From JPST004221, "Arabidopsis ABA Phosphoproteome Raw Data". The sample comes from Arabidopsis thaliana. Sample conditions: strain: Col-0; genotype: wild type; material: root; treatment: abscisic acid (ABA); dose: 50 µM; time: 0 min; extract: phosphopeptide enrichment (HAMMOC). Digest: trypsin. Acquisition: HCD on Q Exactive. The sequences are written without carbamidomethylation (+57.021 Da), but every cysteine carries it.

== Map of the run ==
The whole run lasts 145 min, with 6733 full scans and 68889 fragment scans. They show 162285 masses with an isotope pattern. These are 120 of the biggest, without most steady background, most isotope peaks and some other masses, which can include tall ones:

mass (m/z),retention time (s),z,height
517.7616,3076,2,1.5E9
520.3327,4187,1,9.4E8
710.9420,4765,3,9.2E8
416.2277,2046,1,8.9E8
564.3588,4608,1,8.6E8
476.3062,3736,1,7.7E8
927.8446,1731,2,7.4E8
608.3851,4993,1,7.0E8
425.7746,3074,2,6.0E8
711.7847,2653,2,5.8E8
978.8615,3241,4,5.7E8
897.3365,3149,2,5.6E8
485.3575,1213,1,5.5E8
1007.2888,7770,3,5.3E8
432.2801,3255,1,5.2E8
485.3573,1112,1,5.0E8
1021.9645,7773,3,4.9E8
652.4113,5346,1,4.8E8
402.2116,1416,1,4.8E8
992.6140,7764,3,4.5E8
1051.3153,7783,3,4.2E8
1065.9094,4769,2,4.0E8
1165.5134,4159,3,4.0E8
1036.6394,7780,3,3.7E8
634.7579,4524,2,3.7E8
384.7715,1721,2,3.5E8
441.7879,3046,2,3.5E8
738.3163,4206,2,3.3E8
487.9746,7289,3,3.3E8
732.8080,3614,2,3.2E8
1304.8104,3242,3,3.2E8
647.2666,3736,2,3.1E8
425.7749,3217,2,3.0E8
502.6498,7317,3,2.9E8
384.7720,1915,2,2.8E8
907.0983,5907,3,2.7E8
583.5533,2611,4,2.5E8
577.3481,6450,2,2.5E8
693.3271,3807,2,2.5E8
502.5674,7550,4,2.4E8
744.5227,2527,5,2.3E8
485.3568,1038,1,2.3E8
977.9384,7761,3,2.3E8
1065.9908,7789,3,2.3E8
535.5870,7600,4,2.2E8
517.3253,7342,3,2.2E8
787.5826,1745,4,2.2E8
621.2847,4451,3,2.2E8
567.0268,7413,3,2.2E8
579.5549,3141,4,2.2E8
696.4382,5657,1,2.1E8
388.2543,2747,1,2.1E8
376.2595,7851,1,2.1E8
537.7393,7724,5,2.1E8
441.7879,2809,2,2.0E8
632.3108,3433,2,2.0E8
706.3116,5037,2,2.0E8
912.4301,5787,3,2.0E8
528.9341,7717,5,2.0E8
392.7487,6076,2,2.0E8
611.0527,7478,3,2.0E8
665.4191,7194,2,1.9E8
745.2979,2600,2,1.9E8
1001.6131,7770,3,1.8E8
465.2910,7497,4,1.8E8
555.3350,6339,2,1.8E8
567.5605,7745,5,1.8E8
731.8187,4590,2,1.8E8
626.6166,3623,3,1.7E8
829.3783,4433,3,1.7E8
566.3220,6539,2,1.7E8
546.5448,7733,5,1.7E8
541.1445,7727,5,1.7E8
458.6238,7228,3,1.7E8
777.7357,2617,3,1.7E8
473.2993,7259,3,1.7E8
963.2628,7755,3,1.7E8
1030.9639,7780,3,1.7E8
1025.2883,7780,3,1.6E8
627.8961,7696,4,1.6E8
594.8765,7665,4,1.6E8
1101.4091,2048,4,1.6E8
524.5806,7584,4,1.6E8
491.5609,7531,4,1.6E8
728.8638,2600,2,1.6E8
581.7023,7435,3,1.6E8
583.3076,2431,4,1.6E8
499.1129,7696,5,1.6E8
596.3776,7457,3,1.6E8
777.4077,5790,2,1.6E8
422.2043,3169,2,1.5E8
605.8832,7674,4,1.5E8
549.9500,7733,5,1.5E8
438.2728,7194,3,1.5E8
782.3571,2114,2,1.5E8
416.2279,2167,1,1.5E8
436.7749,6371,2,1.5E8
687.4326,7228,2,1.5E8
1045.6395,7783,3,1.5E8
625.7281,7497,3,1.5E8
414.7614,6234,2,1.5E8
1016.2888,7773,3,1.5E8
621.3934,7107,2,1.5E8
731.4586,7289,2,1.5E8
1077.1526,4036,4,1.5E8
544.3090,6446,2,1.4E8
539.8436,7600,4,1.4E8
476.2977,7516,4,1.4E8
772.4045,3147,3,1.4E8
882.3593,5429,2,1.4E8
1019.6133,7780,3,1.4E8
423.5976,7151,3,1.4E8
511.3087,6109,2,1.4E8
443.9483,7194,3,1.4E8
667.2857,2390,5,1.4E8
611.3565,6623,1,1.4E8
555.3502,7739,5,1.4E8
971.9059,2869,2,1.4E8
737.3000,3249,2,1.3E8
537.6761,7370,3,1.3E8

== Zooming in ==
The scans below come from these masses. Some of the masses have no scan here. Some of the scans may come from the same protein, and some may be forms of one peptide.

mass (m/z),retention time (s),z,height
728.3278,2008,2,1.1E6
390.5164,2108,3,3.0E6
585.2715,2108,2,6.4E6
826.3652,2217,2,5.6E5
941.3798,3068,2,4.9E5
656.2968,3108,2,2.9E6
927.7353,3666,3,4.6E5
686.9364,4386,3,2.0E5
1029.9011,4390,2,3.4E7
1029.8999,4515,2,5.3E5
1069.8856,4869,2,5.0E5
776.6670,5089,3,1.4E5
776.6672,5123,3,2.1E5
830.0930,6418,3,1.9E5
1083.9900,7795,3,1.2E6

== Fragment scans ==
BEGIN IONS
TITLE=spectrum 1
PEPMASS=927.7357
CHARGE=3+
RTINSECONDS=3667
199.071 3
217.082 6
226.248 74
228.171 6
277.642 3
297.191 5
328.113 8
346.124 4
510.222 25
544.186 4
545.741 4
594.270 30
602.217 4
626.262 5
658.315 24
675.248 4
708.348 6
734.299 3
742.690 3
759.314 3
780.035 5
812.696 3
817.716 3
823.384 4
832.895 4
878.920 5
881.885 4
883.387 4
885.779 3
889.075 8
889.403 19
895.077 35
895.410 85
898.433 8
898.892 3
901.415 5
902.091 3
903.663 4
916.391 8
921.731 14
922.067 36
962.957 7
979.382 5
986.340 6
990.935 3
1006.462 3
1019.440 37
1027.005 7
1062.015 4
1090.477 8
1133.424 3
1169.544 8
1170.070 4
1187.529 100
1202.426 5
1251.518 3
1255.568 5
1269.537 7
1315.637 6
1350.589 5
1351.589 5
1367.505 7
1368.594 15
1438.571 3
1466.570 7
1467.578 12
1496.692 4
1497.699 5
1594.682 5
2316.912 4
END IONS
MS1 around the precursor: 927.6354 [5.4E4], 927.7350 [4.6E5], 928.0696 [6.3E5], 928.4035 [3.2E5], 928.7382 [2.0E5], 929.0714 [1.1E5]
ID: DTETDS[Phospho]KEFSFVKPAPSNESSQDR, toss-up; or DTET[Phospho]DSKEFSFVKPAPSNESSQDR, long shot
Source protein: MLO-like protein 8 (MLO8, O22757)
Interpreted peaks, assuming the first: 1019.440 is y9+, 510.222 is y9++, 1090.477 is y10+, 545.741 is y10++, 1187.529 is y11+, 594.270 is y11++, 1315.637 is y12+, 658.315 is y12++, 898.433 is y16++, 962.957 is y17++, 1027.005 is y18++, 812.696 is y21+++, 217.082 is b2+, 346.124 is b3+, 986.340 is b8+, 1367.505 is b11+, 1466.570 is b12+, 1594.682 is b13+, 881.885 is b15++, 1169.544 is y21-H3PO4++, 199.071 is b2-H2O+, 328.113 is b3-H2O+, 544.186 is b5-H2O+, 759.314 is b7-H3PO4+, 1202.426 is b10-H2O+, 602.217 is b10-NH3++, 1269.537 is b11-H3PO4+, 675.248 is b11-H2O++, 1368.594 is b12-H3PO4+, 1496.692 is b13-H3PO4+, 832.895 is b15-H3PO4++, 1438.571 is a12+, 895.077 is p-H3PO4+++, 921.731 is p-H2O+++, 922.067 is p-NH3+++, 228.171 is int(VK), 297.191 is int(KPA), 895.410 is p-H3PO4+++ 13C, 1467.578 is b12+ 13C, 1497.699 is b13-H3PO4+ 13C

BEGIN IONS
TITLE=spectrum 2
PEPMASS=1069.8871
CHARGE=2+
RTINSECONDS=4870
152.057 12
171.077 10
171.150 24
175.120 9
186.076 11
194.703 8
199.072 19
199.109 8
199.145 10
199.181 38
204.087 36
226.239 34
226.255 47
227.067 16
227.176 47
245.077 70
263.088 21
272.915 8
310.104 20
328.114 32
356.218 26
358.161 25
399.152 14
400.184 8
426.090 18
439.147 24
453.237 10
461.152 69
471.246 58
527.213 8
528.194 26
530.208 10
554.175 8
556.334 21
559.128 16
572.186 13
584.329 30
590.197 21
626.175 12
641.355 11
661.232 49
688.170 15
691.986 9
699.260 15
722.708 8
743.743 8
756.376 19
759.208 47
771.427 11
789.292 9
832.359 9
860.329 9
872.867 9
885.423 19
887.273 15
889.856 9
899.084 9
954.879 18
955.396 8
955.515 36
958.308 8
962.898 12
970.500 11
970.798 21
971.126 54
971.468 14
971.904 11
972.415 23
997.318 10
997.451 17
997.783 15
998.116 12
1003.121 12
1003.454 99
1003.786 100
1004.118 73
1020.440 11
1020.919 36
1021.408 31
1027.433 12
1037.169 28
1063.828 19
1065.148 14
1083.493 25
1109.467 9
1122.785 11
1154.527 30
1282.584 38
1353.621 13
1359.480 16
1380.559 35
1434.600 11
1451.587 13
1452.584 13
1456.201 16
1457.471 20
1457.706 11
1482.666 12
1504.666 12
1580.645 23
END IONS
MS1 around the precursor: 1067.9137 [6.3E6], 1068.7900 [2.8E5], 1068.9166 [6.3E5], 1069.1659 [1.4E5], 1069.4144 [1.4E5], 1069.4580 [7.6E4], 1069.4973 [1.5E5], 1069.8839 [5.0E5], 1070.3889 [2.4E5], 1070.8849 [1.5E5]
ID: LLEDIGDES[Phospho]EAQAES[Phospho]EED, near certain
Source protein: Golgin candidate 6 (GC6, B0F9L4)
Interpreted peaks: 263.088 is y2+, 559.128 is y4+, 688.170 is y5+, 759.208 is y6+, 887.273 is y7+, 958.308 is y8+, 227.176 is b2+, 356.218 is b3+, 471.246 is b4+, 584.329 is b5+, 641.355 is b6+, 756.376 is b7+, 885.423 is b8+, 1380.559 is b12+, 1451.587 is b13+, 1580.645 is b14+, 245.077 is y2-H2O+, 461.152 is y4-H3PO4+, 590.197 is y5-H3PO4+, 661.232 is y6-H3PO4+, 789.292 is y7-H3PO4+, 860.329 is y8-H3PO4+, 1457.471 is y13-H3PO4+, 453.237 is b4-H2O+, 1083.493 is b10-H3PO4+, 1154.527 is b11-H3PO4+, 1282.584 is b12-H3PO4+, 1353.621 is b13-H3PO4+, 1482.666 is b14-H3PO4+, 199.181 is a2+, 556.334 is a5+, 358.161 is int(LED), 400.184 is int(EAQA), 426.090 is int(ES[Phospho]E), 1452.584 is b13+ 13C

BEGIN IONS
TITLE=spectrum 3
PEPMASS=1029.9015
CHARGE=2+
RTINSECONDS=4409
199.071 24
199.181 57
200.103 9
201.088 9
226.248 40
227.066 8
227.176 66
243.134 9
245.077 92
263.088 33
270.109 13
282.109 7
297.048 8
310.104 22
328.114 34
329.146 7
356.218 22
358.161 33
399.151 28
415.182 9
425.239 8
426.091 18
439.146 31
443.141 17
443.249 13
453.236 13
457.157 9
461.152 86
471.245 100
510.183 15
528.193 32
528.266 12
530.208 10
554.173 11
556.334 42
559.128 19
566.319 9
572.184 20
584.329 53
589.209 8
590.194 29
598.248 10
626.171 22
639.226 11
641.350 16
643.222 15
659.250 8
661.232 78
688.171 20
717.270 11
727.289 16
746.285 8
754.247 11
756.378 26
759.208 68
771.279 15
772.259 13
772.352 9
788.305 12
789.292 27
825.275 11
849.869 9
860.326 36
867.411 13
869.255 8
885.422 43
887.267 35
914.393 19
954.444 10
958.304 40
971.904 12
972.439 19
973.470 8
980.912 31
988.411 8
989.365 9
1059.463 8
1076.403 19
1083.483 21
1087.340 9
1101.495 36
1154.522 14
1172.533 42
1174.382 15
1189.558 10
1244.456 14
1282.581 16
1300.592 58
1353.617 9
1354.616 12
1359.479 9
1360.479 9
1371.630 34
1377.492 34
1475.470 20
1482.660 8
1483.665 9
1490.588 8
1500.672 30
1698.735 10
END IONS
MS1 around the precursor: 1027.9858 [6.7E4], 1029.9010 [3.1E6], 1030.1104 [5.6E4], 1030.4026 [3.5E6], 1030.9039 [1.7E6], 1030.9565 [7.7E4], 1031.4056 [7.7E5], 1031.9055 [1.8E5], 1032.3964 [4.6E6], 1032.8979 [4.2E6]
Compared with scan 2, this peptide measures about 79.97 Da lighter. Shared peaks include that scan's b7+, b8+, y2+, y4+, y5+, y6+, y7+ and y8+. Shifted by that mass: that scan's b12+ to 1300.592, b13+ to 1371.630, b14+ to 1500.672.
ID: LLEDIGDESEAQAES[Phospho]EED, near certain
Source protein: Golgin candidate 6 (GC6, B0F9L4)
Interpreted peaks: 263.088 is y2+, 559.128 is y4+, 688.171 is y5+, 759.208 is y6+, 887.267 is y7+, 958.304 is y8+, 1087.340 is y9+, 1174.382 is y10+, 1475.470 is y13+, 227.176 is b2+, 356.218 is b3+, 471.245 is b4+, 584.329 is b5+, 641.350 is b6+, 756.378 is b7+, 885.422 is b8+, 1101.495 is b10+, 1172.533 is b11+, 1300.592 is b12+, 1371.630 is b13+, 1500.672 is b14+, 245.077 is y2-H2O+, 461.152 is y4-H3PO4+, 590.194 is y5-H3PO4+, 661.232 is y6-H3PO4+, 789.292 is y7-H3PO4+, 869.255 is y7-H2O+, 860.326 is y8-H3PO4+, 989.365 is y9-H3PO4+, 1076.403 is y10-H3PO4+, 1377.492 is y13-H3PO4+, 1490.588 is y14-H3PO4+, 453.236 is b4-H2O+, 566.319 is b5-H2O+, 867.411 is b8-H2O+, 954.444 is b9-H2O+, 1083.483 is b10-H2O+, 1154.522 is b11-H2O+, 1282.581 is b12-H2O+, 1353.617 is b13-H2O+, 1482.660 is b14-H2O+, 1698.735 is b16-H3PO4+, 199.181 is a2+, 443.249 is a4+, 556.334 is a5+, 980.912 is p-H3PO4++, 200.103 is int(AQ), 201.088 is int(EA), 243.134 is int(LE), 297.048 is int(ES[Phospho]), 329.146 is int(EAQ), 358.161 is int(LED), 415.182 is int(EDIG), 426.091 is int(ES[Phospho]E), 1354.616 is b13-H2O+ 13C, 1483.665 is b14-H2O+ 13C

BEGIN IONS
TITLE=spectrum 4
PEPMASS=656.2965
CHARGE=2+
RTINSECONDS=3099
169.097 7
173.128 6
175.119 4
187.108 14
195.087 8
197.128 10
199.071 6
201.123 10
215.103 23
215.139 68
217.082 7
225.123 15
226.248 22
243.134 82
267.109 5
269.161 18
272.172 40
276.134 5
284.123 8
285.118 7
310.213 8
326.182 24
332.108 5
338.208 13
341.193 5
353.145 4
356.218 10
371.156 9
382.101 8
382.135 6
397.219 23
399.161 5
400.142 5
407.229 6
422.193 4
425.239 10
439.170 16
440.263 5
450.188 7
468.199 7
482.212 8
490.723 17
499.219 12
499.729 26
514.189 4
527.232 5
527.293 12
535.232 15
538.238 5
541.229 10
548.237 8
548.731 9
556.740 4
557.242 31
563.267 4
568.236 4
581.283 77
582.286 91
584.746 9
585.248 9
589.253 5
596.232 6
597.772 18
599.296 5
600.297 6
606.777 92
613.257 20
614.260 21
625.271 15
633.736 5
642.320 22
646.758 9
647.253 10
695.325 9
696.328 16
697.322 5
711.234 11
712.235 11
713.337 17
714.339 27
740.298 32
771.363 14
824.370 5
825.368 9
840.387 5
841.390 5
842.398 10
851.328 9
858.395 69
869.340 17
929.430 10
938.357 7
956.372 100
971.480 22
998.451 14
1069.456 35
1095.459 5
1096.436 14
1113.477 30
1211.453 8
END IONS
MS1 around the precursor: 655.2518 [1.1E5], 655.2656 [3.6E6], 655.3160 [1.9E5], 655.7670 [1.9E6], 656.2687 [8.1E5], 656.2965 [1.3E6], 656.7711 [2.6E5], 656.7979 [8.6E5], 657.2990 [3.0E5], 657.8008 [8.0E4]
ID: ELISEDSVS[Phospho]PR, near certain
Source protein: RAN GTPase-activating protein 2 (RANGAP2, Q9M651)
Interpreted peaks: 175.119 is y1+, 272.172 is y2+, 439.170 is y3+, 538.238 is y4+, 625.271 is y5+, 740.298 is y6+, 869.340 is y7+, 956.372 is y8+, 1069.456 is y9+, 535.232 is y9++, 243.134 is b2+, 356.218 is b3+, 341.193 is y3-H3PO4+, 440.263 is y4-H3PO4+, 527.293 is y5-H3PO4+, 642.320 is y6-H3PO4+, 771.363 is y7-H3PO4+, 851.328 is y7-H2O+, 858.395 is y8-H3PO4+, 938.357 is y8-H2O+, 971.480 is y9-H3PO4+, 225.123 is b2-H2O+, 338.208 is b3-H2O+, 425.239 is b4-H2O+, 215.139 is a2+, 332.108 is int(SED)

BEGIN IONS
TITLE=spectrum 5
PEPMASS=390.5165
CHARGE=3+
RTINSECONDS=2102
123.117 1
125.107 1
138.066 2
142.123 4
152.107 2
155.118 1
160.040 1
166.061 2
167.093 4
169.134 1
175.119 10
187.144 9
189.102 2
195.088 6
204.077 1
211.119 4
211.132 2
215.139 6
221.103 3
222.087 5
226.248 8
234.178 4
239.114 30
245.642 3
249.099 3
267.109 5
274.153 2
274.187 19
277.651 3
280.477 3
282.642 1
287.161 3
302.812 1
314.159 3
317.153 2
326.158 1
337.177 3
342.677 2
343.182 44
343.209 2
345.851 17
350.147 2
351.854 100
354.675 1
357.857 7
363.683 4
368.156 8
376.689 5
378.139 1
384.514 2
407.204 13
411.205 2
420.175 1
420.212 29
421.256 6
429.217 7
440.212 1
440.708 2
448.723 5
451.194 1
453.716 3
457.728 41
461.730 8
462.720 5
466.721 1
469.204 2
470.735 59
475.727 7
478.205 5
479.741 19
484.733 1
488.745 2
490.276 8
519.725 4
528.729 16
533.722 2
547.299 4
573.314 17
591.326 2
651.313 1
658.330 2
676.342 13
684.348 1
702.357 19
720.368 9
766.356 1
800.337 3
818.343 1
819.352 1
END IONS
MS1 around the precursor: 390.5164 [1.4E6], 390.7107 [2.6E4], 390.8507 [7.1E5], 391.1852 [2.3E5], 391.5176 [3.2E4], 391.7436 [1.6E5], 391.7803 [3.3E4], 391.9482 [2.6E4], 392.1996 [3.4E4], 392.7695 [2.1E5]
ID: LTHETS[Phospho]FVR, likely; or LTHET[Phospho]SFVR, long shot
Source protein: MLO-like protein 8 (MLO8, O22757) (or a close relative)
Interpreted peaks, assuming the first: 175.119 is y1+, 274.187 is y2+, 421.256 is y3+, 211.132 is y3++, 818.343 is y6+, 478.205 is y7++, 528.729 is y8++, 215.139 is b2+, 490.276 is y4-H3PO4+, 245.642 is y4-H3PO4++, 591.326 is y5-H3PO4+, 720.368 is y6-H3PO4+, 800.337 is y6-H2O+, 429.217 is y7-H3PO4++, 469.204 is y7-H2O++, 479.741 is y8-H3PO4++, 519.725 is y8-H2O++, 282.642 is b5-H2O++, 651.313 is b6-H3PO4+, 326.158 is b6-H3PO4++, 187.144 is a2+, 357.857 is p-H3PO4+++, 384.514 is p-H2O+++, 350.147 is int(THE-H2O), 368.156 is int(THE), 819.352 is y6+ 13C

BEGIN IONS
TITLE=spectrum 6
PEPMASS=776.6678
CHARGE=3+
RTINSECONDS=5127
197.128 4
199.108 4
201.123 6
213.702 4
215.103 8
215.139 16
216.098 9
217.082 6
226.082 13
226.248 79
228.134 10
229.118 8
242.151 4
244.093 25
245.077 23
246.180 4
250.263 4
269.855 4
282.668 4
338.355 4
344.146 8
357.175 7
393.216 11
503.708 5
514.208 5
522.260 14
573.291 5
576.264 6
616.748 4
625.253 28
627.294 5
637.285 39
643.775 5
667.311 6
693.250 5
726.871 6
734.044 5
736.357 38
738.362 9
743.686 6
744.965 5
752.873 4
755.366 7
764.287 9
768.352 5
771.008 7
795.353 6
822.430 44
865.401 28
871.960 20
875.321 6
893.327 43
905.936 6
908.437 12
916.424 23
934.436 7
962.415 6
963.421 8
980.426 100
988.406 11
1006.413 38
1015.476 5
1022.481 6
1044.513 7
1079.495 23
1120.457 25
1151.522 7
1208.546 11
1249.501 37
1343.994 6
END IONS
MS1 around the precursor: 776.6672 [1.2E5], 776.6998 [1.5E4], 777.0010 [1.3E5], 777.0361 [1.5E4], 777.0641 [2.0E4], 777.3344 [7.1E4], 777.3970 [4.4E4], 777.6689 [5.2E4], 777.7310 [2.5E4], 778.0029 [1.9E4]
ID: TPT[Phospho]PSEAEINEVDEVDEM[Oxidation]VK, toss-up; or TPTPS[Phospho]EAEINEVDEVDEM[Oxidation]VK, long shot; or T[Phospho]PTPSEAEINEVDEVDEM[Oxidation]VK, long shot
Source protein: Golgin candidate 6 (GC6, B0F9L4)
Interpreted peaks, assuming the first: 246.180 is y2+, 393.216 is y3+, 522.260 is y4+, 637.285 is y5+, 736.357 is y6+, 865.401 is y7+, 980.426 is y8+, 1079.495 is y9+, 1208.546 is y10+, 199.108 is b2+, 693.250 is b6+, 764.287 is b7+, 893.327 is b8+, 1006.413 is b9+, 1120.457 is b10+, 1249.501 is b11+, 573.291 is y5-CH4SO+, 916.424 is y8-CH4SO+, 962.415 is y8-H2O+, 795.353 is b8-H3PO4+, 875.321 is b8-H2O+, 908.437 is b9-H3PO4+, 988.406 is b9-H2O+, 1022.481 is b10-H3PO4+, 1151.522 is b11-H3PO4+, 201.123 is int(EV-CO), 215.103 is int(VD), 216.098 is int(NE-CO), 217.082 is int(SE), 226.082 is int(NE-H2O), 228.134 is int(IN), 229.118 is int(EV), 244.093 is int(NE), 245.077 is int(DE), 344.146 is int(EVD), 357.175 is int(EIN)

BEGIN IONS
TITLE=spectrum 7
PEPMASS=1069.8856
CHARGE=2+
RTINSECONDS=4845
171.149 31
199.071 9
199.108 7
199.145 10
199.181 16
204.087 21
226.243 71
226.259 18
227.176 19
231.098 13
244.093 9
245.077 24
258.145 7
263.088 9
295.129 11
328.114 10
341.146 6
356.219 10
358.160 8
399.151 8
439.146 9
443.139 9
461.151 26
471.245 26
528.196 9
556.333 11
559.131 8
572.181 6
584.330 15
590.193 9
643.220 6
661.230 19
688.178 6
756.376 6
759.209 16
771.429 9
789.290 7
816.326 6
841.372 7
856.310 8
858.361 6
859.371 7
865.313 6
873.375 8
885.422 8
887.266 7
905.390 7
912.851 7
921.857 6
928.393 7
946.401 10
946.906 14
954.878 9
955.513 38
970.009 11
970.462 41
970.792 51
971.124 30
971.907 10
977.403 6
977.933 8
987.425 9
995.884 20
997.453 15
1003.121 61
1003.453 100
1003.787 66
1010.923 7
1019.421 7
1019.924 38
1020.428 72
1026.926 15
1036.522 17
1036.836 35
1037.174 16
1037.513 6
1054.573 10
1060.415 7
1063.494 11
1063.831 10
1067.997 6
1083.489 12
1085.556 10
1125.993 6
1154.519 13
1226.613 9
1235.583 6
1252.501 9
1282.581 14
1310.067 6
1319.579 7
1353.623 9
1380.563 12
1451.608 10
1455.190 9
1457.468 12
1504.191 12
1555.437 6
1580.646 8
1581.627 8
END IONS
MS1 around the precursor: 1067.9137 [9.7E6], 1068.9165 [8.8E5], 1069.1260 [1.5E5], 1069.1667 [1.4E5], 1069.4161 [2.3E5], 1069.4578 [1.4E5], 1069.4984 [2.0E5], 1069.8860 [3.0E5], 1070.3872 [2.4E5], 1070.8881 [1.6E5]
Same precursor as scan 2 and at about the same time. Shared peaks include scan 2's b12+, b13+, b14+, y2+, y4+, y5+, y6+ and y7+.
ID: LLEDIGDES[Phospho]EAQAES[Phospho]EED, near certain
Source protein: Golgin candidate 6 (GC6, B0F9L4)
Interpreted peaks: 263.088 is y2+, 559.131 is y4+, 688.178 is y5+, 759.209 is y6+, 887.266 is y7+, 1555.437 is y13+, 227.176 is b2+, 356.219 is b3+, 471.245 is b4+, 584.330 is b5+, 756.376 is b7+, 885.422 is b8+, 1252.501 is b11+, 1380.563 is b12+, 1451.608 is b13+, 1580.646 is b14+, 245.077 is y2-H2O+, 461.151 is y4-H3PO4+, 590.193 is y5-H3PO4+, 661.230 is y6-H3PO4+, 789.290 is y7-H3PO4+, 1457.468 is y13-H3PO4+, 1083.489 is b10-H3PO4+, 1154.519 is b11-H3PO4+, 1282.581 is b12-H3PO4+, 1353.623 is b13-H3PO4+, 199.181 is a2+, 556.333 is a5+, 358.160 is int(LED)

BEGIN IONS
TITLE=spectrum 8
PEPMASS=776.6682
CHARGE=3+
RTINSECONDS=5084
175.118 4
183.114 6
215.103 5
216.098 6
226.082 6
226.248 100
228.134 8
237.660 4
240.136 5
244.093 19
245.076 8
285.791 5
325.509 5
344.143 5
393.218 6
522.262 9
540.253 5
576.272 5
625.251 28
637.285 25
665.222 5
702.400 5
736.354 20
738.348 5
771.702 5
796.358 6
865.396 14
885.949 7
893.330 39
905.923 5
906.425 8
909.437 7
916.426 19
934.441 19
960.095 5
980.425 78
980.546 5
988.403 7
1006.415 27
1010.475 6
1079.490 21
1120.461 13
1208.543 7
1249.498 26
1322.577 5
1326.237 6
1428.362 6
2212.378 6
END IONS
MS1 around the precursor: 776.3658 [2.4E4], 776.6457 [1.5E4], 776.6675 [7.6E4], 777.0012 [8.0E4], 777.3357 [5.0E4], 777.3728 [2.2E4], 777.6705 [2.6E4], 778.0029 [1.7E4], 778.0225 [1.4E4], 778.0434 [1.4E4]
ID: T[Phospho]PTPSEAEINEVDEVDEM[Oxidation]VK, toss-up; or TPT[Phospho]PSEAEINEVDEVDEM[Oxidation]VK, long shot; or TPTPS[Phospho]EAEINEVDEVDEM[Oxidation]VK, long shot
Source protein: Golgin candidate 6 (GC6, B0F9L4)
Interpreted peaks, assuming the first: 393.218 is y3+, 522.262 is y4+, 637.285 is y5+, 736.354 is y6+, 865.396 is y7+, 980.425 is y8+, 1079.490 is y9+, 540.253 is y9++, 1208.543 is y10+, 1322.577 is y11+, 893.330 is b8+, 1006.415 is b9+, 1120.461 is b10+, 1249.498 is b11+, 916.426 is y8-CH4SO+, 988.403 is b9-H2O+, 215.103 is int(VD), 216.098 is int(NE-CO), 226.082 is int(NE-H2O), 228.134 is int(IN), 244.093 is int(NE), 245.076 is int(DE), 344.143 is int(EVD)

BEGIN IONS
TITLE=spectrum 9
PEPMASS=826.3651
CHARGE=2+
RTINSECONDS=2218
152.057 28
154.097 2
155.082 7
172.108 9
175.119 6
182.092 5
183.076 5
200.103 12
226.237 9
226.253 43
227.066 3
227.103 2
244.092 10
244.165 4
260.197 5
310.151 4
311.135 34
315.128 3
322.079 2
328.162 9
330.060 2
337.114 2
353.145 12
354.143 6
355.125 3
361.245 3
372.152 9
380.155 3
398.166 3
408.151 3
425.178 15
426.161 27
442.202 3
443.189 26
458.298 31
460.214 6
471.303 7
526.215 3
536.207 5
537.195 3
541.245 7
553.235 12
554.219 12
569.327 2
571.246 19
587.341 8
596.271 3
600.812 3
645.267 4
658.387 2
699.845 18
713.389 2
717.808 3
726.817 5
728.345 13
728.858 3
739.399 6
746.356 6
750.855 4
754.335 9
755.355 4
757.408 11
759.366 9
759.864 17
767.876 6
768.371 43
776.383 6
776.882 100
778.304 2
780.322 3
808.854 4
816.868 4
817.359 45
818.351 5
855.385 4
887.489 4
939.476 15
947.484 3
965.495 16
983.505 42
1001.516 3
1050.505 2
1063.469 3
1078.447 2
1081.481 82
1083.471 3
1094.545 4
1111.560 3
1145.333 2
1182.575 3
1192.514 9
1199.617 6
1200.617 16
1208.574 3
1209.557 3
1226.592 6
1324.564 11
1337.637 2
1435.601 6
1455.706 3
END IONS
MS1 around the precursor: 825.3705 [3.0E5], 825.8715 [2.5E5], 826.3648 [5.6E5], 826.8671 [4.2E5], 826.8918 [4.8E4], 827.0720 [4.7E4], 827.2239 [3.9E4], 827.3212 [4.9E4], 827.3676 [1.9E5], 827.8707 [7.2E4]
ID: QAQDQPETS[Phospho]EPTLK, very likely; or QAQDQPET[Phospho]SEPTLK, long shot
Source protein: Transcription initiation factor TFIID subunit 14b (TAF14B, Q9FH40)
Interpreted peaks, assuming the first: 260.197 is y2+, 361.245 is y3+, 458.298 is y4+, 587.341 is y5+, 754.335 is y6+, 855.385 is y7+, 1081.481 is y9+, 541.245 is y9++, 1324.564 is y11+, 726.817 is y12++, 200.103 is b2+, 328.162 is b3+, 443.189 is b4+, 571.246 is b5+, 569.327 is y5-H2O+, 757.408 is y7-H3PO4+, 983.505 is y9-H3PO4+, 1063.469 is y9-H2O+, 1111.560 is y10-H3PO4+, 1192.514 is y10-NH3+, 596.271 is y10-H2O++, 1226.592 is y11-H3PO4+, 1435.601 is y12-NH3+, 717.808 is y12-H2O++, 182.092 is b2-H2O+, 183.076 is b2-NH3+, 310.151 is b3-H2O+, 311.135 is b3-NH3+, 425.178 is b4-H2O+, 426.161 is b4-NH3+, 553.235 is b5-H2O+, 554.219 is b5-NH3+, 780.322 is b7-NH3+, 172.108 is a2+, 817.359 is p-H2O++, 227.103 is int(PE), 244.092 is int(QD), 315.128 is int(AQD), 372.152 is int(QDQ)

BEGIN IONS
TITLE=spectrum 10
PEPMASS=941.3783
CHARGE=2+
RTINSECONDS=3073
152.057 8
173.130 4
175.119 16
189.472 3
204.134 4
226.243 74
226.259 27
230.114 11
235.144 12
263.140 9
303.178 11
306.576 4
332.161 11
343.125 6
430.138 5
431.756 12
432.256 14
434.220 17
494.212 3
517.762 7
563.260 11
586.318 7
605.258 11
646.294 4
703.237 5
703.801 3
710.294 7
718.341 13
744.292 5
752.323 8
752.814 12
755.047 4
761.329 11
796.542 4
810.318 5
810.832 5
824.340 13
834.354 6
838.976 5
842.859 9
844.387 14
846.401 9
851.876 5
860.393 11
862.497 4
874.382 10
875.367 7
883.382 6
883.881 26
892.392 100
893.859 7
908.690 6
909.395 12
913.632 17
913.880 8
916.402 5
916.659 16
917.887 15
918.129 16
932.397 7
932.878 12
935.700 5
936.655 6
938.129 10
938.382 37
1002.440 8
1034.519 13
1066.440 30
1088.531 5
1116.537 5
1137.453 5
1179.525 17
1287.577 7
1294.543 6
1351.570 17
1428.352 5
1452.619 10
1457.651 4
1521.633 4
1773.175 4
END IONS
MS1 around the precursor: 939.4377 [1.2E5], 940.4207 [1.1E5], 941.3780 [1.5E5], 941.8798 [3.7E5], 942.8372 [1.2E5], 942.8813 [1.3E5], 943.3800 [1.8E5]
ID: VYS[Phospho]TGDLQNNM[Oxidation]EMQR, near certain
Source protein: Gb|AAF07370.1 (Q9FN62)
Interpreted peaks: 175.119 is y1+, 303.178 is y2+, 434.220 is y3+, 563.260 is y4+, 710.294 is y5+, 824.340 is y6+, 938.382 is y7+, 1066.440 is y8+, 1179.525 is y9+, 1294.543 is y10+, 1351.570 is y11+, 1452.619 is y12+, 810.318 is y13++, 263.140 is b2+, 430.138 is b3+, 703.237 is b6+, 646.294 is y5-CH4SO+, 874.382 is y7-CH4SO+, 1002.440 is y8-CH4SO+, 1287.577 is y11-CH4SO+, 1521.633 is y13-H3PO4+, 761.329 is y13-H3PO4++, 842.859 is y14-H3PO4++, 332.161 is b3-H3PO4+, 605.258 is b6-H3PO4+, 718.341 is b7-H3PO4+, 846.401 is b8-H3PO4+, 235.144 is a2+, 892.392 is p-H3PO4++, 932.878 is p-NH3++

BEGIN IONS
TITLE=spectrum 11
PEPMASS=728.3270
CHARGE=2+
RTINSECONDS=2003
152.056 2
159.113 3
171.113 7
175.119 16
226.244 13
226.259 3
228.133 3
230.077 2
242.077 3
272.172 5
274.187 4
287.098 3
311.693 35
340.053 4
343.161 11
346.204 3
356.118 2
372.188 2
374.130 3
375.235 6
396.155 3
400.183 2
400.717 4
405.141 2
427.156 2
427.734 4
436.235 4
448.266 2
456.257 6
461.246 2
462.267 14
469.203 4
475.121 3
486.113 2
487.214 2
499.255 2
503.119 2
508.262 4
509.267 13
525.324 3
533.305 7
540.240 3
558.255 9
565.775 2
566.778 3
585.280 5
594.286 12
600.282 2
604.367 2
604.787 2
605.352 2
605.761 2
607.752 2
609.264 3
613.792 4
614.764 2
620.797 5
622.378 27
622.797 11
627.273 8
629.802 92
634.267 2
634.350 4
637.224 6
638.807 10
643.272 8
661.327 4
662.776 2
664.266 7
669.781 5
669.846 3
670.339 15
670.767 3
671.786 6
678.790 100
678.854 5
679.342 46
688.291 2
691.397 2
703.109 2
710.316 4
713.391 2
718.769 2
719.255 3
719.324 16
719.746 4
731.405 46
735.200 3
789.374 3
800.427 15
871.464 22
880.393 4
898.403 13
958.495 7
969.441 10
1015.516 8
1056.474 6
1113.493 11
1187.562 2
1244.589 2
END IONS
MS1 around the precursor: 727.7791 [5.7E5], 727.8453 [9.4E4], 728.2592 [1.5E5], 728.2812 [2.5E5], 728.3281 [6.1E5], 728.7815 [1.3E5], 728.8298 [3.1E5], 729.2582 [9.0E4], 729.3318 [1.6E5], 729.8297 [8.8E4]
ID: LGGDGSAS[Phospho]PTASTVR, near certain
Source protein: MLO-like protein 8 (MLO8, O22757)
Interpreted peaks: 175.119 is y1+, 274.187 is y2+, 375.235 is y3+, 462.267 is y4+, 533.305 is y5+, 634.350 is y6+, 731.405 is y7+, 898.403 is y8+, 969.441 is y9+, 1056.474 is y10+, 1113.493 is y11+, 614.764 is y12++, 643.272 is y13++, 671.786 is y14++, 171.113 is b2+, 228.133 is b3+, 343.161 is b4+, 400.183 is b5+, 487.214 is b6+, 558.255 is b7+, 713.391 is y7-H2O+, 800.427 is y8-H3PO4+, 880.393 is y8-H2O+, 400.717 is y8-H3PO4++, 871.464 is y9-H3PO4+, 436.235 is y9-H3PO4++, 958.495 is y10-H3PO4+, 1015.516 is y11-H3PO4+, 508.262 is y11-H3PO4++, 565.775 is y12-H3PO4++, 605.761 is y12-H2O++, 1187.562 is y13-H3PO4+, 594.286 is y13-H3PO4++, 634.267 is y13-H2O++, 1244.589 is y14-H3PO4+, 622.797 is y14-H3PO4++, 662.776 is y14-H2O++, 469.203 is b6-H2O+, 540.240 is b7-H2O+, 627.273 is b8-H3PO4+, 372.188 is a5+, 679.342 is p-H3PO4++, 719.324 is p-H2O++, 230.077 is int(GGD), 287.098 is int(GGDG)

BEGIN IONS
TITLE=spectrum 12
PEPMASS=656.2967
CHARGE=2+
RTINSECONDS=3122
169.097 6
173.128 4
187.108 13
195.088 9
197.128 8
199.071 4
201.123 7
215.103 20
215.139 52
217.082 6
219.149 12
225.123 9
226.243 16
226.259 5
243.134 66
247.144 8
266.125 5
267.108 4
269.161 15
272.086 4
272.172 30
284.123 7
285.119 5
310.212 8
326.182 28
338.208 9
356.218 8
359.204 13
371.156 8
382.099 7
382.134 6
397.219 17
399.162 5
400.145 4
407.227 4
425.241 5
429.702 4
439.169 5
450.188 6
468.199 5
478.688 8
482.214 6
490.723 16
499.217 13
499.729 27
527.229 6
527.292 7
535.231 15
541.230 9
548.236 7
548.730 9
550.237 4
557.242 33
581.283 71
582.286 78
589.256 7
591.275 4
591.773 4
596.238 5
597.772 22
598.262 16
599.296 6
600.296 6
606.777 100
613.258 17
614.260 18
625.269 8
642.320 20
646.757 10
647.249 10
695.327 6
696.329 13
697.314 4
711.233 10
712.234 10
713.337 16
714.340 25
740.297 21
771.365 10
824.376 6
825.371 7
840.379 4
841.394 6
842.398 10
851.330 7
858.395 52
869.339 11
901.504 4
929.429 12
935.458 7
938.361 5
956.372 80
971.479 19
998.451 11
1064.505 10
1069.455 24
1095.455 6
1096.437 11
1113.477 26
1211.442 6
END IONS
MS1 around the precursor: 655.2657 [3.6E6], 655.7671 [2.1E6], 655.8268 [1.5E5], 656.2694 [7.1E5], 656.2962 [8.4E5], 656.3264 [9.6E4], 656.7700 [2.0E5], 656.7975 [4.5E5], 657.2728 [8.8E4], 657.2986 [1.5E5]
The same precursor as scan 4 and at about the same time. A modification may sit on another residue here, which would move the fragments between the two sites. Shared peaks include scan 4's b3+, y2+, y5+, y6+, y7+, y8+, y9+ and y9++.
ID: ELISEDS[Phospho]VSPR, toss-up; or ELISEDSVS[Phospho]PR, toss-up
Source protein: RAN GTPase-activating protein 2 (RANGAP2, Q9M651)
Interpreted peaks, assuming the first: 272.172 is y2+, 359.204 is y3+, 625.269 is y5+, 740.297 is y6+, 869.339 is y7+, 956.372 is y8+, 478.688 is y8++, 1069.455 is y9+, 535.231 is y9++, 591.773 is y10++, 243.134 is b2+, 356.218 is b3+, 527.292 is y5-H3PO4+, 642.320 is y6-H3PO4+, 771.365 is y7-H3PO4+, 851.330 is y7-H2O+, 858.395 is y8-H3PO4+, 938.361 is y8-H2O+, 429.702 is y8-H3PO4++, 971.479 is y9-H3PO4+, 225.123 is b2-H2O+, 338.208 is b3-H2O+, 425.241 is b4-H2O+, 215.139 is a2+, 382.099 is int(DS[Phospho]V)

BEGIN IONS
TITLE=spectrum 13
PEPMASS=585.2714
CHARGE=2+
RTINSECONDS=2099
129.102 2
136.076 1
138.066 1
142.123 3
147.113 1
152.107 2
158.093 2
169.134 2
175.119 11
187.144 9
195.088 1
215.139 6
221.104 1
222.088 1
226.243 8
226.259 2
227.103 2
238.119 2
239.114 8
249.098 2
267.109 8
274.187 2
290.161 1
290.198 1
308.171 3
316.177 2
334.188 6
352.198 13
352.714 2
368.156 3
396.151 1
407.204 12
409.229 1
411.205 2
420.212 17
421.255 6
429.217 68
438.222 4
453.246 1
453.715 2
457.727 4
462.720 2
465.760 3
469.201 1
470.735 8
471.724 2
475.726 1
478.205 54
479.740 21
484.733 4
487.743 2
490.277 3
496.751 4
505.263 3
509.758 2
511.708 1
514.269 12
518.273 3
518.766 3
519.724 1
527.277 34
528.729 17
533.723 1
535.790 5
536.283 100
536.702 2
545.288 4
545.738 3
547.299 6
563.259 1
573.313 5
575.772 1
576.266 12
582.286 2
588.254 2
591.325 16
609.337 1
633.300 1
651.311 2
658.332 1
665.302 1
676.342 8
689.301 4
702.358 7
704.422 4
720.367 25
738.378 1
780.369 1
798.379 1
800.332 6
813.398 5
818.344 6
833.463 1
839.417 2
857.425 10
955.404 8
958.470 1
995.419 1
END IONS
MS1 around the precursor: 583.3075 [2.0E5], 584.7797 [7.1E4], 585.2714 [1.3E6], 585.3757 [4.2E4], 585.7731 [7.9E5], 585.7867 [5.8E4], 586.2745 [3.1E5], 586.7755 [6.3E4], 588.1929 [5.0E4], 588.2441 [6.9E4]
ID: LTHETS[Phospho]FVR, near certain
Source protein: MLO-like protein 8 (MLO8, O22757) (or a close relative)
Interpreted peaks: 175.119 is y1+, 274.187 is y2+, 421.255 is y3+, 588.254 is y4+, 689.301 is y5+, 818.344 is y6+, 955.404 is y7+, 478.205 is y7++, 528.729 is y8++, 215.139 is b2+, 352.198 is b3+, 582.286 is b5+, 995.419 is b8+, 158.093 is y1-NH3+, 490.277 is y4-H3PO4+, 591.325 is y5-H3PO4+, 720.367 is y6-H3PO4+, 800.332 is y6-H2O+, 857.425 is y7-H3PO4+, 429.217 is y7-H3PO4++, 469.201 is y7-H2O++, 958.470 is y8-H3PO4+, 479.740 is y8-H3PO4++, 519.724 is y8-H2O++, 334.188 is b3-H2O+, 651.311 is b6-H3PO4+, 798.379 is b7-H3PO4+, 187.144 is a2+, 536.283 is p-H3PO4++, 576.266 is p-H2O++, 221.104 is int(TH-H2O), 239.114 is int(TH), 249.098 is int(HE-H2O), 267.109 is int(HE), 368.156 is int(THE)

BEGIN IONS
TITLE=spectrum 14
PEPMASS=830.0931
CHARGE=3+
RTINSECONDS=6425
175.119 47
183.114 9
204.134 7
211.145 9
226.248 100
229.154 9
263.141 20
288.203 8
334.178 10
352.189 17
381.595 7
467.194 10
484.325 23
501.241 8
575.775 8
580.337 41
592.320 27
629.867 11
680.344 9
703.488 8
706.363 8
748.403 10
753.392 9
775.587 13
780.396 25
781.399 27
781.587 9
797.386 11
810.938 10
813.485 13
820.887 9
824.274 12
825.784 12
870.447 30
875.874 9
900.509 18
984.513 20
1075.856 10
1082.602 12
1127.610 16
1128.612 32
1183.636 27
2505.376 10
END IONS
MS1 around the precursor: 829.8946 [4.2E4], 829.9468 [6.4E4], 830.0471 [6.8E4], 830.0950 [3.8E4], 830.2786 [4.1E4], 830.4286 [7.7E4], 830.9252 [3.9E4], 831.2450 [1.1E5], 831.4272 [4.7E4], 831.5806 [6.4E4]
ID: GLIQSDQELFSSPDASDTLPLVR, very likely
Source protein: Peroxidase 37 (PER37, Q9LDN9)
Interpreted peaks: 175.119 is y1+, 484.325 is y4+, 813.485 is y7+, 1183.636 is y11+, 592.320 is y11++

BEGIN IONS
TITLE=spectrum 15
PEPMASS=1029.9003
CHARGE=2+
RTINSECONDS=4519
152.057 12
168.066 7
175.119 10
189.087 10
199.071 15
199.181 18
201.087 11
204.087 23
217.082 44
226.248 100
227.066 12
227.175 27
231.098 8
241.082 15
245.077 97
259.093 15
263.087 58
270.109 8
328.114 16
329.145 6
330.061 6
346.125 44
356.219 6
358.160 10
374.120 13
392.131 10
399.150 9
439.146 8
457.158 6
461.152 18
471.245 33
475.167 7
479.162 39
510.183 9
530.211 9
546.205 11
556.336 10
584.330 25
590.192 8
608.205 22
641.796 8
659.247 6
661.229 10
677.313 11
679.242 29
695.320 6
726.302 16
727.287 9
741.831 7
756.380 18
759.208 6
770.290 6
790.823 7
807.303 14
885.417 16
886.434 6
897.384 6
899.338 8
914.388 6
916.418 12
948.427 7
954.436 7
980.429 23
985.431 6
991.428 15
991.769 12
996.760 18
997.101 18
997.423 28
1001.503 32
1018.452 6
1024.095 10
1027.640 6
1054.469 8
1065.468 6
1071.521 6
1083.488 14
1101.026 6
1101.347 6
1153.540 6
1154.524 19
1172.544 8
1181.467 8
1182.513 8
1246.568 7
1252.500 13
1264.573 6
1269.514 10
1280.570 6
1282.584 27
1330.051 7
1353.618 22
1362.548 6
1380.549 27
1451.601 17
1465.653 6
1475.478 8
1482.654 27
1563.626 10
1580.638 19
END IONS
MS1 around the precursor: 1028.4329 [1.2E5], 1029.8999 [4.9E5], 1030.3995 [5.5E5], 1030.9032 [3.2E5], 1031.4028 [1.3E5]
The same precursor as scan 3, but 2 min later. A modification may sit on another residue here, which would move the fragments between the two sites. The peaks in common include scan 3's b2+, b3+, b4+, b5+, b7+, b8+, y2+ and y13+.
ID: LLEDIGDES[Phospho]EAQAESEED, near certain
Source protein: Golgin candidate 6 (GC6, B0F9L4)
Interpreted peaks: 263.087 is y2+, 392.131 is y3+, 479.162 is y4+, 608.205 is y5+, 679.242 is y6+, 807.303 is y7+, 1475.478 is y13+, 227.175 is b2+, 356.219 is b3+, 471.245 is b4+, 584.330 is b5+, 756.380 is b7+, 885.417 is b8+, 1181.467 is b10+, 1252.500 is b11+, 1380.549 is b12+, 1451.601 is b13+, 1580.638 is b14+, 245.077 is y2-H2O+, 374.120 is y3-H2O+, 461.152 is y4-H2O+, 590.192 is y5-H2O+, 661.229 is y6-H2O+, 954.436 is b9-H3PO4+, 1083.488 is b10-H3PO4+, 1154.524 is b11-H3PO4+, 1282.584 is b12-H3PO4+, 1362.548 is b12-H2O+, 1353.618 is b13-H3PO4+, 1482.654 is b14-H3PO4+, 1563.626 is b14-NH3+, 199.181 is a2+, 556.336 is a5+, 189.087 is int(ES-CO), 199.071 is int(ES-H2O), 201.087 is int(EA), 217.082 is int(ES), 231.098 is int(EE-CO), 241.082 is int(EE-H2O), 259.093 is int(EE), 328.114 is int(ESE-H2O), 329.145 is int(EAQ), 346.125 is int(ESE), 358.160 is int(LED), 475.167 is int(ESEE)

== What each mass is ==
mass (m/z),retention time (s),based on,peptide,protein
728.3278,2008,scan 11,LGGDGSAS[Phospho]PTASTVR,MLO8
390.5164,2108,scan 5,LTHETS[Phospho]FVR (site uncertain),MLO8 (or a close relative)
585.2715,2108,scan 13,LTHETS[Phospho]FVR,MLO8 (or a close relative)
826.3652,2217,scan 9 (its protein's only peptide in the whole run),QAQDQPETS[Phospho]EPTLK (site uncertain),TAF14B (rests on one peptide)
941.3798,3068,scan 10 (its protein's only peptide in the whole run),VYS[Phospho]TGDLQNNM[Oxidation]EMQR,Gb|AAF07370.1 (Q9FN62) (rests on one peptide)
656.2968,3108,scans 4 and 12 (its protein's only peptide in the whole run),ELISEDSVS[Phospho]PR,RANGAP2 (rests on one peptide)
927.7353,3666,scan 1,DTETDS[Phospho]KEFSFVKPAPSNESSQDR (site uncertain),MLO8
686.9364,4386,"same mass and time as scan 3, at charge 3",LLEDIGDESEAQAES[Phospho]EED,GC6
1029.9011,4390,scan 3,LLEDIGDESEAQAES[Phospho]EED,GC6
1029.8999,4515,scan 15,LLEDIGDES[Phospho]EAQAESEED,GC6
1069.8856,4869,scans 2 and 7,LLEDIGDES[Phospho]EAQAES[Phospho]EED,GC6
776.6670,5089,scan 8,T[Phospho]PTPSEAEINEVDEVDEM[Oxidation]VK (site uncertain),GC6
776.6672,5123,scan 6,TPT[Phospho]PSEAEINEVDEVDEM[Oxidation]VK (site uncertain),GC6
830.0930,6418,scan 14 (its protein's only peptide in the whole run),GLIQSDQELFSSPDASDTLPLVR,PER37 (rests on one peptide)
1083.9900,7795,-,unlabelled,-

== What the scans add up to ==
- Scans 1, 5, 11 and 13: 3 peptides of MLO-like protein 8 (MLO8, O22757). These scans cover residues 232-240, 491-505 and 570-593 of its 593 residues. 1 of the peptides could also come from a close relative.
- Scans 2, 3, 6, 7, 8 and 15: 2 peptides of Golgin candidate 6 (GC6, B0F9L4). These scans cover residues 636-655 and 897-914 of its 914 residues.